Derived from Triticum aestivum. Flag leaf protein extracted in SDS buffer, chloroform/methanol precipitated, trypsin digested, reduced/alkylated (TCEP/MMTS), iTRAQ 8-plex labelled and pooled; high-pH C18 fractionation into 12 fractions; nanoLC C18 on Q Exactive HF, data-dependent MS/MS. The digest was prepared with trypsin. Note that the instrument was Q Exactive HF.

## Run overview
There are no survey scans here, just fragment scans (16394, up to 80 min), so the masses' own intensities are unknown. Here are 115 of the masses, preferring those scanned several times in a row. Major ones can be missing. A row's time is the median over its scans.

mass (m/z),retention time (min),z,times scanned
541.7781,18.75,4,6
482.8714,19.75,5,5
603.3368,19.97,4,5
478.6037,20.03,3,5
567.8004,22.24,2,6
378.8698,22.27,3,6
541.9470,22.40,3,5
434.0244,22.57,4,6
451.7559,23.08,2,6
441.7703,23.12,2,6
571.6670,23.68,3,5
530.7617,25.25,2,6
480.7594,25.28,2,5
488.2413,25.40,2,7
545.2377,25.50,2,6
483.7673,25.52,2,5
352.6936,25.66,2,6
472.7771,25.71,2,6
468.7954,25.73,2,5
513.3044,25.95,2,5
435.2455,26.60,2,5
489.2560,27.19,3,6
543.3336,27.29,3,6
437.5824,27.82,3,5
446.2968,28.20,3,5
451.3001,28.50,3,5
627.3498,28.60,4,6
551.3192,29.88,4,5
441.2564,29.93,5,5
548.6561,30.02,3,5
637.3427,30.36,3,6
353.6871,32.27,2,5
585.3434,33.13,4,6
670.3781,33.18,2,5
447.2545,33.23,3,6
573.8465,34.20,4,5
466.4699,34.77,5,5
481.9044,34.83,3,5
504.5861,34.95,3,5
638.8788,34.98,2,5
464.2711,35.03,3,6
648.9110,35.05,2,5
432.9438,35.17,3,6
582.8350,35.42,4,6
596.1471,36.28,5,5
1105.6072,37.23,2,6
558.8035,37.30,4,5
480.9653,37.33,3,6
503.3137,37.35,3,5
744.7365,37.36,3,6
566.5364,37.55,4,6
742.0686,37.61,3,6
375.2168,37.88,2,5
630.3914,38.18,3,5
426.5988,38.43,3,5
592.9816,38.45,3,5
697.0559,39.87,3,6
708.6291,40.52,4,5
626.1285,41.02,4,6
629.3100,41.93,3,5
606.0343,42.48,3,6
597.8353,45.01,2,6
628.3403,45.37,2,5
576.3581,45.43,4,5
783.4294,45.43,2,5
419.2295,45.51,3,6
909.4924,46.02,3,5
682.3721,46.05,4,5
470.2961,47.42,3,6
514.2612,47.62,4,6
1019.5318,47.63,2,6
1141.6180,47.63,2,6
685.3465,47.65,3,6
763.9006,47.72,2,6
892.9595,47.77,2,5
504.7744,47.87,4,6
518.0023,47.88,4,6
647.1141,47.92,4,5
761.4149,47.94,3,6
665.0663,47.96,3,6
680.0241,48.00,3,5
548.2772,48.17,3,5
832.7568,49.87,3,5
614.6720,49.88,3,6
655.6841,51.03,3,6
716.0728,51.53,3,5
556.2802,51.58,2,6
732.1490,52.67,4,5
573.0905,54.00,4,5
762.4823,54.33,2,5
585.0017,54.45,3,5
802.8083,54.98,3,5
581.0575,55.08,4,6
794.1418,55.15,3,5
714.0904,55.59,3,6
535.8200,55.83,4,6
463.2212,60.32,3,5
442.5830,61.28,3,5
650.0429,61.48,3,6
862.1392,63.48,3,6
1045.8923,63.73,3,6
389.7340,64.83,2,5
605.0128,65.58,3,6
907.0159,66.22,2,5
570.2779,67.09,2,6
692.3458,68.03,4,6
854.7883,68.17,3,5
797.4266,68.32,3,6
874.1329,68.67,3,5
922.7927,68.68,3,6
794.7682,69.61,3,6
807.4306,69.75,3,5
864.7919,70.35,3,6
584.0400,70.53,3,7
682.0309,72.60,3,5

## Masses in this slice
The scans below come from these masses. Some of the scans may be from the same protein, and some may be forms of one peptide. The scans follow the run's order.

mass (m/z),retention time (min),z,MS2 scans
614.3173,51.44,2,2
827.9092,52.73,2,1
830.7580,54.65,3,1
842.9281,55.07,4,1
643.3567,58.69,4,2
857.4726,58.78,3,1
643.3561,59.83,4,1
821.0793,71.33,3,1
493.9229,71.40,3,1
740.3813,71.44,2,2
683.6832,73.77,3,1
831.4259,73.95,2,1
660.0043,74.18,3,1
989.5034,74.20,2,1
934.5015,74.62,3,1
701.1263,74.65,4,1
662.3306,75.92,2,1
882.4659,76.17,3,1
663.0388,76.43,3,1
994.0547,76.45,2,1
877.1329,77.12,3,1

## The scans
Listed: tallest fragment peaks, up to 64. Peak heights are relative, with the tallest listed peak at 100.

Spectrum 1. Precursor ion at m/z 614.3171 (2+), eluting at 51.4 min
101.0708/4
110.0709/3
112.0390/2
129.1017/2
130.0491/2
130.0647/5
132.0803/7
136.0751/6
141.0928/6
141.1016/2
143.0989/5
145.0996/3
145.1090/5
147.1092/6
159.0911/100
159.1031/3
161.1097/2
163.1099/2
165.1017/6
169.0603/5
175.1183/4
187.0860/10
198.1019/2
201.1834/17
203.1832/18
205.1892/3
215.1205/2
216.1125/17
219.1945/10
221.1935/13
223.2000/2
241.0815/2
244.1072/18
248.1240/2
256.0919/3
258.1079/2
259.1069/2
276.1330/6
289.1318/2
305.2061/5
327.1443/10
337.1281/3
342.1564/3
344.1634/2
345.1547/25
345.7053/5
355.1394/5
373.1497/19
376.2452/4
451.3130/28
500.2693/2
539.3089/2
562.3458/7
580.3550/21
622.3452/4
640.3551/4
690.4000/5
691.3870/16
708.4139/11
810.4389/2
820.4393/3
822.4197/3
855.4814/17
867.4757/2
Peak annotations: 451.3130 y1 +K(itraq8) | 580.3550 y2 +E | 708.4139 y3 +Q | 855.4814 y4 +F | 130.0491 b1 +(ac)-S | 373.1497 b3 +GW | 562.3458 y2-18 | 690.4000 y3-18 | 691.3870 y3-17 | 169.0603 b2-18 | 355.1394 b3-18 | 345.1547 a3 | 216.1125 internal GW-28 | 244.1072 internal GW | 258.1079 internal QE | 276.1330 internal FQ | 101.0708 Q immonium | 159.0911 W immonium
Best hit: (ac)-SGWFQEK(itraq8) (prob. 99%)

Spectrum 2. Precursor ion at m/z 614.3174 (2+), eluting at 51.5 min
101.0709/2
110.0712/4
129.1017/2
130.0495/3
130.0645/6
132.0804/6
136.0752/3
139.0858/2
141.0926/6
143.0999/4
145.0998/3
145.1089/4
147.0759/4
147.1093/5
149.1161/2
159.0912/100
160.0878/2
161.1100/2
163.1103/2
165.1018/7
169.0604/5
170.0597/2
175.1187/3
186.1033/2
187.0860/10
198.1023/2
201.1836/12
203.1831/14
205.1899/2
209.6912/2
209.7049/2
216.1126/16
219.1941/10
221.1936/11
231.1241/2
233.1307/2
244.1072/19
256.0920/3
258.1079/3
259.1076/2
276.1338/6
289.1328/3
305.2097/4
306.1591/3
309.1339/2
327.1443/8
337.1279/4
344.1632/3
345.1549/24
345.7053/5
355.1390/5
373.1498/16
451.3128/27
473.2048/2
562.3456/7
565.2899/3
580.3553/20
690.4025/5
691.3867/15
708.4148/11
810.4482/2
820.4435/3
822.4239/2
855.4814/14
Same precursor as scan 1 and at about the same time. Shared peaks include scan 1's b1, b3, y1, y2, y3 and y4.
Peak annotations: 451.3128 y1 +K(itraq8) | 580.3553 y2 +E | 708.4148 y3 +Q | 855.4814 y4 +F | 130.0495 b1 +(ac)-S | 373.1498 b3 +GW | 562.3456 y2-18 | 690.4025 y3-18 | 691.3867 y3-17 | 169.0604 b2-18 | 355.1390 b3-18 | 345.1549 a3 | 216.1126 internal GW-28 | 244.1072 internal GW | 258.1079 internal QE | 276.1338 internal FQ | 101.0709 Q immonium | 159.0912 W immonium | 305.2097 intact tag
Best hit: (ac)-SGWFQEK(itraq8) (prob. 99%)

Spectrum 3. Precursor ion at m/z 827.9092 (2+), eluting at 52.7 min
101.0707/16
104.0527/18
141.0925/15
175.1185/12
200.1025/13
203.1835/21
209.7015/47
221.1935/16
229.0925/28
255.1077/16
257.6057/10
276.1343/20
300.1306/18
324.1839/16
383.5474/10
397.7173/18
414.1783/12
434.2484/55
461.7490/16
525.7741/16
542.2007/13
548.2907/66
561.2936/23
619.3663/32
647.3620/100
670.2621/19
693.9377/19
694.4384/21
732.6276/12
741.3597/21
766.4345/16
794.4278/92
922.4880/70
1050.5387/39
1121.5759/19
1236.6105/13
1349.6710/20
Peak annotations: 434.2484 b1 +(itraq8)-E | 548.2907 b2 +N | 647.3620 b3 +V | 794.4278 b4 +F | 922.4880 b5 +Q | 1050.5387 b6 +Q | 1121.5759 b7 +A | 1349.6710 b10 +GGN | 619.3663 a3 | 766.4345 a4 | 200.1025 internal QA | 229.0925 internal GGN | 101.0707 Q immonium | 104.0527 M immonium
Best hit: (itraq8)-ENVFQQAGGNMVG (prob. 99%)

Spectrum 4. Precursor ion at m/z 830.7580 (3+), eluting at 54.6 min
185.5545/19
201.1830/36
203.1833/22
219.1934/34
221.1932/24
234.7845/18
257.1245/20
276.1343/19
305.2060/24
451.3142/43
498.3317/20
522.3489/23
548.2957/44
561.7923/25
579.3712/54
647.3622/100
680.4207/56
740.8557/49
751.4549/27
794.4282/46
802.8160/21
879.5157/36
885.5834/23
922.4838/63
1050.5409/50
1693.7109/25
Peak annotations: 451.3142 y1 +K(itraq8) | 522.3489 y2 +A | 579.3712 y3 +G | 680.4207 y4 +T | 751.4549 y5 +A | 879.5157 y7 +GA | 548.2957 b2 +(itraq8)-EN | 647.3622 b3 +V | 794.4282 b4 +F | 922.4838 b5 +Q | 1050.5409 b6 +Q | 257.1245 internal QQ | 276.1343 internal FQ
Best hit: (itraq8)-ENVFQQAGGNMMGAATGAK(itraq8) (prob. 99%)

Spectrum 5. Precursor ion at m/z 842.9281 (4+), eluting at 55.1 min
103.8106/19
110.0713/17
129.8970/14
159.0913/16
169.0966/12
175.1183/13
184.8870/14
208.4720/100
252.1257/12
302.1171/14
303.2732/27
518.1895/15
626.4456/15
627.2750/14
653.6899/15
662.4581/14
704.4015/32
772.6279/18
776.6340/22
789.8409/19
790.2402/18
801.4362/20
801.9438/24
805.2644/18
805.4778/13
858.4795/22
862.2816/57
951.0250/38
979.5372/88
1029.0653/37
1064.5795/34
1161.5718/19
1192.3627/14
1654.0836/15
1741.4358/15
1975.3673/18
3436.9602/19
Peak annotations: 175.1183 y1 +R | 704.4015 y9^2 | 801.4362 y11^2 +GH | 951.0250 y13^2 +WL | 979.5372 y14^2 +G | 1029.0653 y15^2 +V | 1064.5795 y16^2 +A | 110.0713 H immonium | 159.0913 W immonium | 801.9438 y11^2 M+1
Best hit: (itraq8)-AGSM(ox)DN(deam)GDGIAVGWLGHPVFRDK(itraq8)EGR at M+2 (prob. 85%); or none of these (prob. 15%)

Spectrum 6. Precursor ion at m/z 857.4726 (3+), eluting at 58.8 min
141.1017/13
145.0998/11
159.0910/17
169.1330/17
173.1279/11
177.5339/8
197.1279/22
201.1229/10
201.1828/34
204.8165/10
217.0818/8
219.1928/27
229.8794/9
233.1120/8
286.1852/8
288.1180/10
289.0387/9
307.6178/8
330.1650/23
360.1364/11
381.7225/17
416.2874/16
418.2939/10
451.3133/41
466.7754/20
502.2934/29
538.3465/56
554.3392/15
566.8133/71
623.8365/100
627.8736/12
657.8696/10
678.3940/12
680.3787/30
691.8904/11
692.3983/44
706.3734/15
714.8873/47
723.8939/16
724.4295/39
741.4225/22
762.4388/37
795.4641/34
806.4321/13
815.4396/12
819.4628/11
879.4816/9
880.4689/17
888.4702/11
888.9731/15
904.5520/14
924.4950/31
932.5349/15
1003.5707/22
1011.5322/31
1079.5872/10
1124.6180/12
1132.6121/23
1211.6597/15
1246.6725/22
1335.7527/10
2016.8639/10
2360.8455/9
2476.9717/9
Peak annotations: 451.3133 y1 +K(itraq8) | 538.3465 y2 +S | 724.4295 y3 +W | 795.4641 y4 +A | 924.4950 y5 +E | 1011.5322 y6 +S | 1124.6180 y7 +L | 1211.6597 y8 +S | 762.4388 b4 | 381.7225 b4^2 | 819.4628 b5 +G | 932.5349 b6 +L | 466.7754 b6^2 | 1003.5707 b7 +A | 502.2934 b7^2 | 1132.6121 b8 +E | 566.8133 b8^2 | 1246.6725 b9 +N | 623.8365 b9^2 | 680.3787 b10^2 +L | 723.8939 b11^2 +S | 888.4702 b14^2 +LSE | 714.8873 b11-18^2 | 815.4396 b13-17^2 | 904.5520 a6 | 173.1279 internal LS-28 | 201.1229 internal LS | 217.0818 internal SE | 288.1180 internal SEA | 330.1650 internal LSE | 159.0910 W immonium | 888.9731 b14^2 M+1
Best hit: (itraq8)-RVSN(deam)GLAENLSLSEAWSK(itraq8) (prob. 98%)

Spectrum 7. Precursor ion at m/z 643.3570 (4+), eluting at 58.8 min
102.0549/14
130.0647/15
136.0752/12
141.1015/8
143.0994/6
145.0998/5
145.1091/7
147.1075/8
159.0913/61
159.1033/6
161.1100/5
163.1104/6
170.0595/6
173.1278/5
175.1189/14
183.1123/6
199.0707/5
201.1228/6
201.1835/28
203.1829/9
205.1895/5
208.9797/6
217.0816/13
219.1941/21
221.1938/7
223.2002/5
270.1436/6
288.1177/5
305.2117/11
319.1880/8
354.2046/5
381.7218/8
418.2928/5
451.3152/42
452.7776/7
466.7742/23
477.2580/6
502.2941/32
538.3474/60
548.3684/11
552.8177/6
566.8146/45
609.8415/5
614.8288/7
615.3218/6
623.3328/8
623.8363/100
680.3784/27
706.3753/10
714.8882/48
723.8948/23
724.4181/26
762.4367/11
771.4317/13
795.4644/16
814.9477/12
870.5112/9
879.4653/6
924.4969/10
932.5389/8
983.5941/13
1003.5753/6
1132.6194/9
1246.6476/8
Same neutral mass as scan 6, in a different charge state and at about the same time. Recurring here: scan 6's b9^2, b10^2, b11^2, y1, y2, y3, y4 and y5.
Peak annotations: 451.3152 y1 +K(itraq8) | 538.3474 y2 +S | 724.4181 y3 +W | 795.4644 y4 +A | 924.4969 y5 +E | 762.4367 b4 | 381.7218 b4^2 | 932.5389 b6 +GL | 466.7742 b6^2 | 1003.5753 b7 +A | 502.2941 b7^2 | 1132.6194 b8 +E | 566.8146 b8^2 | 1246.6476 b9 +N | 623.8363 b9^2 | 680.3784 b10^2 +L | 723.8948 b11^2 +S | 354.2046 y3-17^2 | 614.8288 b9-18^2 | 615.3218 b9-17^2 | 714.8882 b11-18^2 | 771.4317 b12-18^2 | 814.9477 b13-18^2 | 879.4653 b14-18^2 | 173.1278 internal LS-28 | 183.1123 internal LS-18 | 199.0707 internal SE-18 | 201.1228 internal LS | 217.0816 internal SE | 288.1177 internal SEA | 102.0549 E immonium | 159.0913 W immonium | 305.2117 intact tag
Best hit: (itraq8)-RVSN(deam)GLAENLSLSEAWSK(itraq8) (prob. 95%)

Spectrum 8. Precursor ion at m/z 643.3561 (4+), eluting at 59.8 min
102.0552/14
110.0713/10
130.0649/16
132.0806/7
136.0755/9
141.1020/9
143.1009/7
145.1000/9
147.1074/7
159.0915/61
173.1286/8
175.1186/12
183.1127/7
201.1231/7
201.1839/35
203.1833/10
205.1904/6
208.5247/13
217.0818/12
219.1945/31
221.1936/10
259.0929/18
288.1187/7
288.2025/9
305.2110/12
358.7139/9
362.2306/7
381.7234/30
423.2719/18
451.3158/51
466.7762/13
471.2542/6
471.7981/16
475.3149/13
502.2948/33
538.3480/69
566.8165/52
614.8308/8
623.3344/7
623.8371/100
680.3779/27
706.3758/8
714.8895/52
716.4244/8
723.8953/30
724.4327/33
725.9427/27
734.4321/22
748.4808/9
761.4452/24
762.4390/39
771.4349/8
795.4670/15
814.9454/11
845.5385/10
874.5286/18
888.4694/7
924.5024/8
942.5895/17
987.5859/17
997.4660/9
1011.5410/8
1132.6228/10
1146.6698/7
Same neutral mass as scan 6, at another charge. The peaks in common include scan 6's b11^2, b14^2, y1, y2, y3, y4, y5 and y6.
Peak annotations: 451.3158 y1 +K(itraq8) | 538.3480 y2 +S | 724.4327 y3 +W | 795.4670 y4 +A | 924.5024 y5 +E | 1011.5410 y6 +S | 762.4390 b4 | 381.7234 b4^2 | 466.7762 b6^2 +GL | 502.2948 b7^2 +A | 1132.6228 b8 +E | 566.8165 b8^2 | 623.8371 b9^2 +N | 680.3779 b10^2 +L | 723.8953 b11^2 +S | 888.4694 b14^2 +LSE | 614.8308 b9-18^2 | 714.8895 b11-18^2 | 771.4349 b12-18^2 | 814.9454 b13-18^2 | 173.1286 internal LS-28 | 183.1127 internal LS-18 | 201.1231 internal LS | 217.0818 internal SE | 288.1187 internal SEA | 102.0552 E immonium | 159.0915 W immonium | 305.2110 intact tag
Best hit: (itraq8)-RVSN(deam)GLAENLSLSEAWSK(itraq8) (prob. 98%)

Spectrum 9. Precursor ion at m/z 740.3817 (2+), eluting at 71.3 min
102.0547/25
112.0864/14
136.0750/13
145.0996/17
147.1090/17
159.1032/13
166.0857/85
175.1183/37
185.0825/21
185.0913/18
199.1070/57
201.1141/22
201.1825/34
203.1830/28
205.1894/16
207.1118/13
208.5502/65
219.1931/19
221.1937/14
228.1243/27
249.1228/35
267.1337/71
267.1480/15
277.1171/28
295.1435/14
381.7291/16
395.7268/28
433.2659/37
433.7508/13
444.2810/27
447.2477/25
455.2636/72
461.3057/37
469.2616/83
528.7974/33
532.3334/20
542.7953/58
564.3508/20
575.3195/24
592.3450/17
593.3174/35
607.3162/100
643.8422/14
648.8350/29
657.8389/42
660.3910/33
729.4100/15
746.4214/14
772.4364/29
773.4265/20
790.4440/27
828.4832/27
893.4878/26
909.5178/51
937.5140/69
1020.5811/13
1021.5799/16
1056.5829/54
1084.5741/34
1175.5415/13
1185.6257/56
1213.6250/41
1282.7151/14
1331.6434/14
Peak annotations: 166.0857 y1 +F | 267.1337 y2 +T | 461.3057 b1 +(itraq8)-R | 592.3450 b2 +M | 790.4440 b4 +PT | 395.7268 b4^2 | 937.5140 b5 +F | 469.2616 b5^2 | 1084.5741 b6 +F | 542.7953 b6^2 | 1213.6250 b7 +E | 607.3162 b7^2 | 657.8389 b8^2 +T | 249.1228 y2-18 | 575.3195 b2-17 | 772.4364 b4-18 | 773.4265 b4-17 | 648.8350 b8-18^2 | 564.3508 a2 | 909.5178 a5 | 1056.5829 a6 | 1185.6257 a7 | 199.1070 internal PT | 267.1480 internal FF-28 | 277.1171 internal FE | 295.1435 internal FF | 102.0547 E immonium | 112.0864 R-17 immonium
Best hit: (itraq8)-RMPTFFETF (prob. 99%)

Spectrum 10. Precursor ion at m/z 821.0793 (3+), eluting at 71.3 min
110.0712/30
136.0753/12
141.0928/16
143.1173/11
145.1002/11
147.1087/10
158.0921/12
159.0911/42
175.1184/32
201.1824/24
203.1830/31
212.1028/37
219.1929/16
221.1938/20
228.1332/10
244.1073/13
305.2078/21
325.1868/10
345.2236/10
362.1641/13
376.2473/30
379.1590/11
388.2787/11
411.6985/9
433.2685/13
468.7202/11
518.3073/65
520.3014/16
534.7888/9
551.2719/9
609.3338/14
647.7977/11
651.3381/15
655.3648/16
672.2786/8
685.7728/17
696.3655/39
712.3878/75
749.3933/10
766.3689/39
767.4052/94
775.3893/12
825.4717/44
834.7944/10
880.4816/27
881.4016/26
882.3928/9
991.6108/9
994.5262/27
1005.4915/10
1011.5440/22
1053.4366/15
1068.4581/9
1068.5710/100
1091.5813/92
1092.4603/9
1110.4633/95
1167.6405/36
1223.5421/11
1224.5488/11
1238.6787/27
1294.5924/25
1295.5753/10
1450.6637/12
Peak annotations: 175.1184 y1 +R | 518.3073 y4 +PVF | 655.3648 y5 +H | 712.3878 y6 +G | 825.4717 y7 +L | 1011.5440 y8 +W | 1068.5710 y9 +G | 534.7888 y9^2 | 1167.6405 y10 +V | 1238.6787 y11 +A | 376.2473 b1 +(itraq8)-A | 433.2685 b2 +G | 520.3014 b3 +S | 651.3381 b4 +M | 766.3689 b5 +D | 881.4016 b6 +N(deam) | 1053.4366 b8 +GD | 1110.4633 b9 +G | 1223.5421 b10 +I | 1294.5924 b11 +A | 1450.6637 b13 +VG | 158.0921 y1-17 | 994.5262 y8-17 | 1092.4603 b9-18 | 228.1332 internal AVG | 244.1073 internal GW | 110.0712 H immonium | 159.0911 W immonium | 1224.5488 b10 M+1
Best hit: (itraq8)-AGSMDN(deam)GDGIAVGWLGHPVFR (prob. 99%)

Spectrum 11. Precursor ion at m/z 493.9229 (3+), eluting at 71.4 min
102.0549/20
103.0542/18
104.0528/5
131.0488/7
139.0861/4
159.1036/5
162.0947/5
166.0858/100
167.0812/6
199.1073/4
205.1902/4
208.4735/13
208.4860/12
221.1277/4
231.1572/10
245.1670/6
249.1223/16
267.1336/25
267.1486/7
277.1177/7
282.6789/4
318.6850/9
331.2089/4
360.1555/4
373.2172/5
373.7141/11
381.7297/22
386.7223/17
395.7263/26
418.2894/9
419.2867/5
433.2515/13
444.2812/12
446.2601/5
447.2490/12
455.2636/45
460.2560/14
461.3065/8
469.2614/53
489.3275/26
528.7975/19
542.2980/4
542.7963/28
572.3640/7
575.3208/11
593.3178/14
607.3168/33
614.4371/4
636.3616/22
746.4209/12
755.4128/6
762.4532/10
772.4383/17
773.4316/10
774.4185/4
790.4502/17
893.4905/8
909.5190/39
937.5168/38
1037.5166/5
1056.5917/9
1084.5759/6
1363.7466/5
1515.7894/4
The same neutral mass as scan 9, in a different charge state and at about the same time. Shared peaks include that scan's b4^2, b5, b5^2, b6, b6^2, b7^2, y1 and y2.
Peak annotations: 166.0858 y1 +F | 267.1336 y2 +T | 461.3065 b1 +(itraq8)-R | 231.1572 b1^2 | 790.4502 b4 +MPT | 395.7263 b4^2 | 937.5168 b5 +F | 469.2614 b5^2 | 1084.5759 b6 +F | 542.7963 b6^2 | 607.3168 b7^2 +E | 249.1223 y2-18 | 575.3208 b2-17 | 772.4383 b4-18 | 773.4316 b4-17 | 386.7223 b4-18^2 | 460.2560 b5-18^2 | 762.4532 a4 | 909.5190 a5 | 1056.5917 a6 | 199.1073 internal PT | 277.1177 internal FE | 102.0549 E immonium | 104.0528 M immonium
Best hit: (itraq8)-RMPTFFETF (prob. 99%)

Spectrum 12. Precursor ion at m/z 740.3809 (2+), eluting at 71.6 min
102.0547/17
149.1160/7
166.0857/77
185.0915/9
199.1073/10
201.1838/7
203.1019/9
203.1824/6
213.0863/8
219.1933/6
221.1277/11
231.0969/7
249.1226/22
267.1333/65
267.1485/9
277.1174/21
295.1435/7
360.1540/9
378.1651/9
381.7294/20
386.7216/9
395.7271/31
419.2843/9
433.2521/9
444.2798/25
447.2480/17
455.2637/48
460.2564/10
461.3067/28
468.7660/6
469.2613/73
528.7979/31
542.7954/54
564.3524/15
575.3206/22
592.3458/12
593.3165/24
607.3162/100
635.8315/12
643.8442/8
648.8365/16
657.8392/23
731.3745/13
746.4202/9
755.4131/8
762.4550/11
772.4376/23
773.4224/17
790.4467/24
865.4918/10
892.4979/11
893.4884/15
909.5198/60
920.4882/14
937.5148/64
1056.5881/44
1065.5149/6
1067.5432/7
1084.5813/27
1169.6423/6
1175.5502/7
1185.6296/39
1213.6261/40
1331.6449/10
The same neutral mass as scan 11, in a different charge state and at about the same time. Recurring here: that scan's b4^2, b5, b5^2, b6, b6^2, b7^2, y1 and y2.
Peak annotations: 166.0857 y1 +F | 267.1333 y2 +T | 461.3067 b1 +(itraq8)-R | 592.3458 b2 +M | 790.4467 b4 +PT | 395.7271 b4^2 | 937.5148 b5 +F | 469.2613 b5^2 | 1084.5813 b6 +F | 542.7954 b6^2 | 1213.6261 b7 +E | 607.3162 b7^2 | 657.8392 b8^2 +T | 249.1226 y2-18 | 378.1651 y3-18 | 575.3206 b2-17 | 772.4376 b4-18 | 773.4224 b4-17 | 386.7216 b4-18^2 | 920.4882 b5-17 | 460.2564 b5-18^2 | 648.8365 b8-18^2 | 564.3524 a2 | 762.4550 a4 | 909.5198 a5 | 1056.5881 a6 | 1185.6296 a7 | 731.3745 p-18^2 | 199.1073 internal PT | 203.1019 internal ET-28 | 213.0863 internal ET-18 | 231.0969 internal ET | 267.1485 internal FF-28 | 277.1174 internal FE | 295.1435 internal FF | 102.0547 E immonium
Best hit: (itraq8)-RMPTFFETF (prob. 99%)

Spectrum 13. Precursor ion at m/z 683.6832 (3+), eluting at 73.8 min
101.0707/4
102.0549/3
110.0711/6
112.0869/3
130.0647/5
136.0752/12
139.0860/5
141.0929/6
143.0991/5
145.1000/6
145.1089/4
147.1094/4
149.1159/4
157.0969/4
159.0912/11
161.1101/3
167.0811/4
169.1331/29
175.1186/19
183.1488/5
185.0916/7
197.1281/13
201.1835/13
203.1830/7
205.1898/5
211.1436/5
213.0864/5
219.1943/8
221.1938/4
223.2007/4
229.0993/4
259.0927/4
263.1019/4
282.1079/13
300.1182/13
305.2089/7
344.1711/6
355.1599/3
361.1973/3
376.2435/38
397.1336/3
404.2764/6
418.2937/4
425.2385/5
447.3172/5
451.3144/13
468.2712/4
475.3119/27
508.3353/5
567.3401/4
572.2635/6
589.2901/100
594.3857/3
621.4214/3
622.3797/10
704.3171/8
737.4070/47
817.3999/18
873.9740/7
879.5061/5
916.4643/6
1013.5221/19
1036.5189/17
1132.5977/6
Peak annotations: 175.1186 y1 +R | 361.1973 y2 +W | 589.2901 y4 +PM | 704.3171 y5 +D | 817.3999 y6 +L | 916.4643 y7 +V | 1013.5221 y8 +P | 376.2435 b1 +(itraq8)-A | 475.3119 b2 +V | 622.3797 b3 +F | 737.4070 b4 +D | 1036.5189 b7 +PSD | 344.1711 y2-17 | 572.2635 y4-17 | 447.3172 a2 | 594.3857 a3 | 157.0969 internal PS-28 | 167.0811 internal PS-18 | 169.1331 internal PV-28 | 185.0916 internal PS | 197.1281 internal PV | 213.0864 internal DP | 229.0993 internal PM | 263.1019 internal FD | 282.1079 internal DPS-18 | 300.1182 internal DPS | 425.2385 internal DPVL | 112.0869 R-17 immonium | 159.0912 W immonium | 305.2089 intact tag
Best hit: (itraq8)-AVFDPSDPVLDPMWR (prob. 99%)

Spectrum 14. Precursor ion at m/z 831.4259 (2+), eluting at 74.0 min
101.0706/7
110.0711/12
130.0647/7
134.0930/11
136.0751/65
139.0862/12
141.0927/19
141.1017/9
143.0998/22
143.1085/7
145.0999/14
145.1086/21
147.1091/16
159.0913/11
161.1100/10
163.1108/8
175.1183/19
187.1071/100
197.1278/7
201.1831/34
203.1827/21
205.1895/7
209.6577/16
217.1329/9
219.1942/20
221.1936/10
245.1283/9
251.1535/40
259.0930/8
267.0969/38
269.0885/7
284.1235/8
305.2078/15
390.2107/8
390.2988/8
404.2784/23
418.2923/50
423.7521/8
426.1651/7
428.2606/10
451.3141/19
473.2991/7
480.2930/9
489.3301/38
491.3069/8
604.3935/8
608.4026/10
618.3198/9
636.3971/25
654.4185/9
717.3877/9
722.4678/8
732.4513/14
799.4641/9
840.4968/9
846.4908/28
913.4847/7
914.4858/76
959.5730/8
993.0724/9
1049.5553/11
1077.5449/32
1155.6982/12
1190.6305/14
Peak annotations: 187.1071 y2 +PA | 418.2923 b1 +(itraq8)-L | 489.3301 b2 +A | 636.3971 b3 +F | 799.4641 b4 +Y | 914.4858 b5 +D | 1077.5449 b6 +Y | 1190.6305 b7 +I | 284.1235 y3-17 | 390.2988 a1 | 608.4026 a3 | 1049.5553 a6 | 426.1651 internal FYD | 136.0751 Y immonium | 305.2078 intact tag
Best hit: (itraq8)-LAFYDYIGNNPA (prob. 99%)

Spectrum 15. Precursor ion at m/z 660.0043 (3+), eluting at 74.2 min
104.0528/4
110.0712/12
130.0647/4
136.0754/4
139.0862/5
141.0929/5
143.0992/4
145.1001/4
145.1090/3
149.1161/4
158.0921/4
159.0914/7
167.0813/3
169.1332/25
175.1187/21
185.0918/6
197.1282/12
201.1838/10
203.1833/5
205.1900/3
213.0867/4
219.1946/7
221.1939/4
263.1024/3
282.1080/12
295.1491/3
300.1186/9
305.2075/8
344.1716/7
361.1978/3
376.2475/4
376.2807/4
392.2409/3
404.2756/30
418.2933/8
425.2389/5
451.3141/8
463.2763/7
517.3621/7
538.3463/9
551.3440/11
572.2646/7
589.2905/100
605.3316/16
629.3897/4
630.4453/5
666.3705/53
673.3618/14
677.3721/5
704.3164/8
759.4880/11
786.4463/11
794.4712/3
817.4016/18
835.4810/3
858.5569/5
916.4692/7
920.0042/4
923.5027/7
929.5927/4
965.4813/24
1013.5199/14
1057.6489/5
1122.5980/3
Relative to scan 13, this peptide measures about 71.04 Da lighter. The peaks in common include scan 13's y1, y2, y4, y5, y6, y7 and y8. Shifted by that mass: scan 13's b2 to 404.2756 (b1 here), b3 to 551.3440 (b2 here), b4 to 666.3705 (b3 here), b7 to 965.4813 (b6 here).
Peak annotations: 175.1187 y1 +R | 361.1978 y2 +W | 589.2905 y4 +PM | 295.1491 y4^2 | 704.3164 y5 +D | 817.4016 y6 +L | 916.4692 y7 +V | 1013.5199 y8 +P | 404.2756 b1 +(itraq8)-V | 551.3440 b2 +F | 666.3705 b3 +D | 965.4813 b6 +PSD | 158.0921 y1-17 | 344.1716 y2-17 | 572.2646 y4-17 | 167.0813 internal PS-18 | 169.1332 internal PV-28 | 185.0918 internal PS | 197.1282 internal PV | 213.0867 internal DP | 263.1024 internal FD | 282.1080 internal DPS-18 | 300.1186 internal DPS | 425.2389 internal DPVL | 104.0528 M immonium | 159.0914 W immonium
Best hit: (itraq8)-VFDPSDPVLDPMWR (prob. 99%)

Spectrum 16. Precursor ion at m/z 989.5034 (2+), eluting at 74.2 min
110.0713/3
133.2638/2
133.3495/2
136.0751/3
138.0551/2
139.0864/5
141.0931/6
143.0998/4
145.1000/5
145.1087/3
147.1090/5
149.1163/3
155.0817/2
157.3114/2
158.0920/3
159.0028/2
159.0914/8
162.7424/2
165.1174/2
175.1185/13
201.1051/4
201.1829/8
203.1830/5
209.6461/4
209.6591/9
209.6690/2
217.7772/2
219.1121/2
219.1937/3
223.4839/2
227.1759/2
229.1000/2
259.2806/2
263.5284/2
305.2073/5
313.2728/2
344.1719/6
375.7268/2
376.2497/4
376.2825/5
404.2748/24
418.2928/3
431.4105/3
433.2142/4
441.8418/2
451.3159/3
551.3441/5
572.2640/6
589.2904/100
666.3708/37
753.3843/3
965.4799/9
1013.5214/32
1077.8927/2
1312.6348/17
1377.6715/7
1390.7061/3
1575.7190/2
The same neutral mass as scan 15, in a different charge state and at about the same time. The peaks in common include that scan's b1, b2, b3, b6, y1, y4 and y8.
Peak annotations: 175.1185 y1 +R | 589.2904 y4 +PMW | 1013.5214 y8 | 1312.6348 y11 +PSD | 404.2748 b1 +(itraq8)-V | 551.3441 b2 +F | 666.3708 b3 +D | 965.4799 b6 +PSD | 158.0920 y1-17 | 344.1719 y2-17 | 572.2640 y4-17 | 376.2825 a1 | 201.1051 internal PM-28 | 229.1000 internal PM | 159.0914 W immonium
Best hit: (itraq8)-VFDPSDPVLDPMWR (prob. 85%); or none of these (prob. 15%)

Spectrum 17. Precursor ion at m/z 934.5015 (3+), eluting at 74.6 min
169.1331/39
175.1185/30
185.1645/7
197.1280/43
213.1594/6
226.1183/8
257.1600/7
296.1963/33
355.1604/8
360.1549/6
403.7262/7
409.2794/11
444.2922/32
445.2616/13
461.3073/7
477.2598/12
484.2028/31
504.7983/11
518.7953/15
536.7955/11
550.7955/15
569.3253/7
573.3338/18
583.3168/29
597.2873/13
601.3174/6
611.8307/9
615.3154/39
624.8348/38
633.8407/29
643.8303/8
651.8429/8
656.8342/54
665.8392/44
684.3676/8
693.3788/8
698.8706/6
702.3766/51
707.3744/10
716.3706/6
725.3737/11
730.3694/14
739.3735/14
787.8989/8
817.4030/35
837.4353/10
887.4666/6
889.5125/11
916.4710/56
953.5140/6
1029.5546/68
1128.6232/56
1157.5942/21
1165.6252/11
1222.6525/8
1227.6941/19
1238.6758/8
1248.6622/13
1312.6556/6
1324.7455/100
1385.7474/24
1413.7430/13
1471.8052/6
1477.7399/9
Peak annotations: 175.1185 y1 +R | 444.2922 y4 +GIV | 573.3338 y5 +E | 702.3766 y6 +E | 817.4030 y7 +D | 916.4710 y8 +V | 1029.5546 y9 +L | 1128.6232 y10 +V | 1227.6941 y11 +V | 1324.7455 y12 +P | 1471.8052 y13 +F | 461.3073 b1 +(itraq8)-R | 403.7262 b4^2 +M(ox)PT | 953.5140 b5 +F | 477.2598 b5^2 | 550.7955 b6^2 +F | 615.3154 b7^2 +E | 665.8392 b8^2 +T | 1477.7399 b9 +F | 739.3735 b9^2 | 787.8989 b10^2 +P | 837.4353 b11^2 +V | 257.1600 y2-17 | 684.3676 y6-18 | 889.5125 b5-64 | 1165.6252 b7-64 | 1312.6556 b8-18 | 656.8342 b8-18^2 | 1413.7430 b9-64 | 730.3694 b9-18^2 | 169.1331 internal PV-28 | 185.1645 internal VL-28 | 197.1280 internal PV | 213.1594 internal VL | 296.1963 internal PVV | 409.2794 internal PVVL
Best hit: (itraq8)-RM(ox)PTFFETFPVVLVDEEGIVR (prob. 99%)

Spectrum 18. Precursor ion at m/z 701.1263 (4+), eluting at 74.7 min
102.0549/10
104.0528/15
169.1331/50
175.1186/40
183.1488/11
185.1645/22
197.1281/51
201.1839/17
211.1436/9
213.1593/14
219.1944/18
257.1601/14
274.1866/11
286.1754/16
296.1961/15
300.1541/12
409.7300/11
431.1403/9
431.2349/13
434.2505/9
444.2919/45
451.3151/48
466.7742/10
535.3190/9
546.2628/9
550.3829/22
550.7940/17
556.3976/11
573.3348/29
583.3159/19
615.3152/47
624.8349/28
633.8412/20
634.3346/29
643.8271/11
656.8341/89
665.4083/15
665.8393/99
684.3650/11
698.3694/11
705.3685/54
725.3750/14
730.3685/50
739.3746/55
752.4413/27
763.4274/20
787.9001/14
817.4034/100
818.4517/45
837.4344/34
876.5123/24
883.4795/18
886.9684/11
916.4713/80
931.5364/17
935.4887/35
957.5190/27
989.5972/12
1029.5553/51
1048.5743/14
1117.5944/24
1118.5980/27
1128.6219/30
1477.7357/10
Same neutral mass as scan 17, in a different charge state and at about the same time. Shared peaks include that scan's b11^2, y1, y4, y5, y7, y8, y9 and y10.
Peak annotations: 175.1186 y1 +R | 274.1866 y2 +V | 444.2919 y4 +GI | 573.3348 y5 +E | 817.4034 y7 +DE | 916.4713 y8 +V | 1029.5553 y9 +L | 1128.6219 y10 +V | 550.7940 b6^2 | 615.3152 b7^2 +E | 665.8393 b8^2 +T | 1477.7357 b9 +F | 739.3746 b9^2 | 787.9001 b10^2 +P | 837.4344 b11^2 +V | 886.9684 b12^2 +V | 257.1601 y2-17 | 684.3650 y6-18 | 656.8341 b8-18^2 | 730.3685 b9-18^2 | 169.1331 internal PV-28 | 185.1645 internal VL-28 | 197.1281 internal PV | 213.1593 internal VL | 296.1961 internal PVV | 300.1541 internal EGI | 431.1403 internal DEEG | 102.0549 E immonium | 104.0528 M immonium
Best hit: (itraq8)-RM(ox)PTFFETFPVVLVDEEGIVR (prob. 99%)
Likely interfering peptide: (itraq8)-EAEAIIEGVMSDVK(itraq8)/3 at m/z 700.39, with 451.3151 y1 | 550.3829 y2 | 634.3346 b3 | 665.4083 y3 | 705.3685 b4 | 752.4413 y4 | 818.4517 b5 | 883.4795 y5 | 931.5364 b6 | 1117.5944 b8

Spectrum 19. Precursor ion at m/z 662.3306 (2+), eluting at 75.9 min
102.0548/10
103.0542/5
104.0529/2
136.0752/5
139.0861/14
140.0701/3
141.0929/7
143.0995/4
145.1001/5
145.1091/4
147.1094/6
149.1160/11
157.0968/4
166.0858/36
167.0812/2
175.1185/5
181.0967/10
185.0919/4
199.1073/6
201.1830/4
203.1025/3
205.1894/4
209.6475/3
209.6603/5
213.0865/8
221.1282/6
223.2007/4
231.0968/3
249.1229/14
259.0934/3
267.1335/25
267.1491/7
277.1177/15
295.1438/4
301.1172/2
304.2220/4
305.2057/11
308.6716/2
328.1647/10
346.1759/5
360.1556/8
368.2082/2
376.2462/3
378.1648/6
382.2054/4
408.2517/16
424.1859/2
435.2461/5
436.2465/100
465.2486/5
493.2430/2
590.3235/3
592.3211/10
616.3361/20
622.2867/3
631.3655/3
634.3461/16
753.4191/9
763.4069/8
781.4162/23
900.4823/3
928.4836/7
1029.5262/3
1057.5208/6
Against scan 11, this peptide measures about 156.10 Da lighter. Recurring here: that scan's y1 and y2. Moved by the same mass: scan 11's b4 to 634.3461 (b3 here), b5 to 781.4162 (b4 here), b6 to 928.4836 (b5 here).
Peak annotations: 166.0858 y1 +F | 267.1335 y2 +T | 436.2465 b1 +(itraq8)-M | 634.3461 b3 +PT | 781.4162 b4 +F | 928.4836 b5 +F | 1057.5208 b6 +E | 249.1229 y2-18 | 378.1648 y3-18 | 616.3361 b3-18 | 763.4069 b4-18 | 408.2517 a1 | 753.4191 a4 | 1029.5262 a6 | 181.0967 internal PT-18 | 199.1073 internal PT | 203.1025 internal ET-28 | 213.0865 internal ET-18 | 231.0968 internal ET | 267.1491 internal FF-28 | 277.1177 internal FE | 295.1438 internal FF | 328.1647 internal PTF-18 | 346.1759 internal PTF | 424.1859 internal FFE | 493.2430 internal PTFF | 622.2867 internal PTFFE | 102.0548 E immonium | 104.0529 M immonium
Best hit: (itraq8)-MPTFFETF (prob. 99%)

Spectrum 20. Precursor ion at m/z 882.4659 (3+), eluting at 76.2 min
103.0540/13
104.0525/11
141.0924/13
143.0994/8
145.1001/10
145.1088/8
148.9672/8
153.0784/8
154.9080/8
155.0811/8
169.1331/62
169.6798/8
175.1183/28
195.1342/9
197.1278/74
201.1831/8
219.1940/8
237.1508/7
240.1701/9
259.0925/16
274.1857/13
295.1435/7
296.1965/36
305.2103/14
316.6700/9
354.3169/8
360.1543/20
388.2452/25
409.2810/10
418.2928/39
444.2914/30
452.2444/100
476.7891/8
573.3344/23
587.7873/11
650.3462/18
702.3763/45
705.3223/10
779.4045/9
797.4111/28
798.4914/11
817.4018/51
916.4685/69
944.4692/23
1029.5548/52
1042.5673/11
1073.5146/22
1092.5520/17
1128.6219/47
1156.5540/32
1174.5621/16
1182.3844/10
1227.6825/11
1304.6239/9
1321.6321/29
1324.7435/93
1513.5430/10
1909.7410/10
Compared with scan 18, this peptide measures about 156.10 Da lighter. Recurring here: that scan's y1, y2, y4, y5, y7, y8, y9 and y10. Shifted by that mass: scan 18's b9 to 1321.6321 (b8 here).
Peak annotations: 175.1183 y1 +R | 274.1857 y2 +V | 444.2914 y4 +GI | 573.3344 y5 +E | 702.3763 y6 +E | 817.4018 y7 +D | 916.4685 y8 +V | 1029.5548 y9 +L | 1128.6219 y10 +V | 1227.6825 y11 +V | 1324.7435 y12 +P | 452.2444 b1 +(itraq8)-M(ox) | 650.3462 b3 +PT | 797.4111 b4 +F | 944.4692 b5 +F | 1073.5146 b6 +E | 1174.5621 b7 +T | 1321.6321 b8 +F | 779.4045 b4-18 | 1156.5540 b7-18 | 169.1331 internal PV-28 | 197.1278 internal PV | 259.0925 internal EE | 295.1435 internal FF | 296.1965 internal PVV | 409.2810 internal PVVL | 104.0525 M immonium | 305.2103 intact tag
Best hit: (itraq8)-M(ox)PTFFETFPVVLVDEEGIVR (prob. 99%)

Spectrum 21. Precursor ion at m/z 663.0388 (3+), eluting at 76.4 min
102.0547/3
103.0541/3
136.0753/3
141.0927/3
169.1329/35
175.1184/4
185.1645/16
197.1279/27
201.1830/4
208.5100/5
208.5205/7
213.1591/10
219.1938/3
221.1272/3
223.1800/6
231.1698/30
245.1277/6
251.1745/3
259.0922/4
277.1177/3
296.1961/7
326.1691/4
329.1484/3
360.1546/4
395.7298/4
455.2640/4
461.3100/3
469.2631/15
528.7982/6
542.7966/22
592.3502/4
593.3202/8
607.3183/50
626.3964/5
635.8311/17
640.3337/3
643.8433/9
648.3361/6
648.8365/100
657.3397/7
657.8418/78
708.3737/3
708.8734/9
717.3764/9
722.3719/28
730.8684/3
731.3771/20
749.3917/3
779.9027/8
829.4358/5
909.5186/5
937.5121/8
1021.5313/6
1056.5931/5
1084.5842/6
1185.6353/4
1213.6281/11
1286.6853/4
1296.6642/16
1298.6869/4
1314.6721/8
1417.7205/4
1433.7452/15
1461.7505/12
Relative to scan 9, this peptide measures about 507.35 Da heavier. Shared peaks include scan 9's b4^2, b5, b5^2, b6, b6^2, b7, b7^2 and b8^2.
Peak annotations: 231.1698 y2 +LV | 1298.6869 y11 | 461.3100 b1 +(itraq8)-R | 592.3502 b2 +M | 395.7298 b4^2 +PT | 937.5121 b5 +F | 469.2631 b5^2 | 1084.5842 b6 +F | 542.7966 b6^2 | 1213.6281 b7 +E | 607.3183 b7^2 | 1314.6721 b8 +T | 657.8418 b8^2 | 1461.7505 b9 +F | 731.3771 b9^2 | 779.9027 b10^2 +P | 829.4358 b11^2 +V | 213.1591 y2-18 | 1296.6642 b8-18 | 648.8365 b8-18^2 | 722.3719 b9-18^2 | 909.5186 a5 | 1056.5931 a6 | 1185.6353 a7 | 1286.6853 a8 | 1433.7452 a9 | 169.1329 internal PV-28 | 197.1279 internal PV | 245.1277 internal FP | 277.1177 internal FE | 296.1961 internal PVV | 102.0547 E immonium
Best hit: (itraq8)-RMPTFFETFPVVLV (prob. 99%)

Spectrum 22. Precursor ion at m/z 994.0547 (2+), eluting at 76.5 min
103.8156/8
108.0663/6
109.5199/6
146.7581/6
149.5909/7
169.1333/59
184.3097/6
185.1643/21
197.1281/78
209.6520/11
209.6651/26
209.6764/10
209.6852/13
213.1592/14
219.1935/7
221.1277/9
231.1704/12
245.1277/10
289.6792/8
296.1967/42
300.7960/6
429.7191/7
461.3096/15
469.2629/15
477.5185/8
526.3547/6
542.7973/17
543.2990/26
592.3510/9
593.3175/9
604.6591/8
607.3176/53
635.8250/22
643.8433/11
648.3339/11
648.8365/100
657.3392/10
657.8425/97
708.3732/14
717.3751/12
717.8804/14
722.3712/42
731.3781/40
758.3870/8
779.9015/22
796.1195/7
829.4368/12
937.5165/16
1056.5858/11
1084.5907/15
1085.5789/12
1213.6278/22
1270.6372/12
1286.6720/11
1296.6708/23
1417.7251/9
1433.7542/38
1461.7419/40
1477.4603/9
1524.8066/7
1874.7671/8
Same neutral mass as scan 21, in a different charge state and at about the same time. Shared peaks include scan 21's b7, b7^2, b8^2, b9, b9^2, b10^2, b11^2 and y2.
Peak annotations: 231.1704 y2 +LV | 526.3547 y5 +PVV | 461.3096 b1 +(itraq8)-R | 592.3510 b2 +M | 937.5165 b5 +PTF | 1084.5907 b6 +F | 1213.6278 b7 +E | 607.3176 b7^2 | 657.8425 b8^2 +T | 1461.7419 b9 +F | 731.3781 b9^2 | 779.9015 b10^2 +P | 829.4368 b11^2 +V | 213.1592 y2-18 | 1296.6708 b8-18 | 648.8365 b8-18^2 | 722.3712 b9-18^2 | 1056.5858 a6 | 1433.7542 a9 | 169.1333 internal PV-28 | 197.1281 internal PV | 245.1277 internal FP | 296.1967 internal PVV
Best hit: (itraq8)-RMPTFFETFPVVLV (prob. 99%)

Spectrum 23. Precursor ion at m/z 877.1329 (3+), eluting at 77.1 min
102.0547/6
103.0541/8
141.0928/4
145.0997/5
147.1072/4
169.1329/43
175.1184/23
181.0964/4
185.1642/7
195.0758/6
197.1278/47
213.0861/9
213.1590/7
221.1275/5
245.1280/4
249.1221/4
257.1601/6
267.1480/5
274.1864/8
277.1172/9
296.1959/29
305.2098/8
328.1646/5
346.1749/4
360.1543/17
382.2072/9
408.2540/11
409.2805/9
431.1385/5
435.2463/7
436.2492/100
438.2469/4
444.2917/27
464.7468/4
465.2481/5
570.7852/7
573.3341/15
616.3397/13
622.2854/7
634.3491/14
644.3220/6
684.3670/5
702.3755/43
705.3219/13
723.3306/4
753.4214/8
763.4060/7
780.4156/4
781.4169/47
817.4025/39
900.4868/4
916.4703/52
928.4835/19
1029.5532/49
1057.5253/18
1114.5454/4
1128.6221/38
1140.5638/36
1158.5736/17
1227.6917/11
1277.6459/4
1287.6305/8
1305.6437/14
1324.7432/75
Compared with scan 20, the neutral mass is about 16.00 Da lighter. Shared peaks include scan 20's y5, y6, y7, y8, y9, y10, y11 and y12. Moved by the same mass: scan 20's b1 to 436.2492, b3 to 634.3491, b4 to 781.4169, b5 to 928.4835, b6 to 1057.5253.
Peak annotations: 175.1184 y1 +R | 274.1864 y2 +V | 444.2917 y4 +GI | 573.3341 y5 +E | 702.3755 y6 +E | 817.4025 y7 +D | 916.4703 y8 +V | 1029.5532 y9 +L | 1128.6221 y10 +V | 1227.6917 y11 +V | 1324.7432 y12 +P | 436.2492 b1 +(itraq8)-M | 634.3491 b3 +PT | 781.4169 b4 +F | 928.4835 b5 +F | 1057.5253 b6 +E | 1158.5736 b7 +T | 1305.6437 b8 +F | 257.1601 y2-17 | 684.3670 y6-18 | 616.3397 b3-18 | 763.4060 b4-18 | 1140.5638 b7-18 | 1287.6305 b8-18 | 408.2540 a1 | 753.4214 a4 | 900.4868 a5 | 1277.6459 a8 | 169.1329 internal PV-28 | 185.1642 internal VL-28 | 197.1278 internal PV | 213.1590 internal VL | 221.1275 internal TF-28 | 245.1280 internal FP | 249.1221 internal TF | 277.1172 internal FE | 296.1959 internal PVV | 328.1646 internal PTF-18 | 346.1749 internal PTF | 409.2805 internal PVVL | 431.1385 internal DEEG | 622.2854 internal PTFFE | 723.3306 internal PTFFET | 102.0547 E immonium | 305.2098 intact tag
Best hit: (itraq8)-MPTFFETFPVVLVDEEGIVR (prob. 99%)

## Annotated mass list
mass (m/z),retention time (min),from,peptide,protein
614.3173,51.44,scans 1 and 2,(ac)-SGWFQEK(itraq8),Group 3 late embryogenesis abundant protein (E9NVM6)
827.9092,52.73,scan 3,(itraq8)-ENVFQQAGGNMVG,Group 3 late embryogenesis abundant protein (E9NVM6)
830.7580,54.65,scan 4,(itraq8)-ENVFQQAGGNMMGAATGAK(itraq8),a variant or close relative of Group 3 late embryogenesis abundant protein (E9NVM6)
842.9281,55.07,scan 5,(itraq8)-AGSM(ox)DN(deam)GDGIAVGWLGHPVFRDK(itraq8)EGR at M+2,psbB
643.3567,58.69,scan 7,(itraq8)-RVSN(deam)GLAENLSLSEAWSK(itraq8),psbB
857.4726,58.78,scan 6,(itraq8)-RVSN(deam)GLAENLSLSEAWSK(itraq8),psbB
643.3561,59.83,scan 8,(itraq8)-RVSN(deam)GLAENLSLSEAWSK(itraq8),psbB
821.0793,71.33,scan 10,(itraq8)-AGSMDN(deam)GDGIAVGWLGHPVFR,psbB
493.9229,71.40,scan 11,(itraq8)-RMPTFFETF,psbB
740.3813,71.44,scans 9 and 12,(itraq8)-RMPTFFETF,psbB
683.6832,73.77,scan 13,(itraq8)-AVFDPSDPVLDPMWR,psbB
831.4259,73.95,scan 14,(itraq8)-LAFYDYIGNNPA,psbB
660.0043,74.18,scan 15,(itraq8)-VFDPSDPVLDPMWR,psbB
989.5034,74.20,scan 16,(itraq8)-VFDPSDPVLDPMWR,psbB
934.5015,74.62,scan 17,(itraq8)-RM(ox)PTFFETFPVVLVDEEGIVR,psbB
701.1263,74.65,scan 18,(itraq8)-RM(ox)PTFFETFPVVLVDEEGIVR,psbB
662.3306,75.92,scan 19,(itraq8)-MPTFFETF,psbB
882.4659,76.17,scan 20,(itraq8)-M(ox)PTFFETFPVVLVDEEGIVR,psbB
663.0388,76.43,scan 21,(itraq8)-RMPTFFETFPVVLV,psbB
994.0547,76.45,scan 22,(itraq8)-RMPTFFETFPVVLV,psbB
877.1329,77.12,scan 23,(itraq8)-MPTFFETFPVVLVDEEGIVR,psbB

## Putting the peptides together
- Scans 1, 2, 3 and 4: 3 peptides of Group 3 late embryogenesis abundant protein (E9NVM6) or of its close relatives.
- Scans 5, 6, 7, 8, 9, 10, 11, 12, 13, 14, 15, 16, 17, 18, 19, 20, 21, 22 and 23: 11 peptides of Photosystem II CP47 reaction center protein (psbB, P24065). These scans cover residues 43-57, 287-304, 309-320, 327-352 and 358-378 of its 508 residues.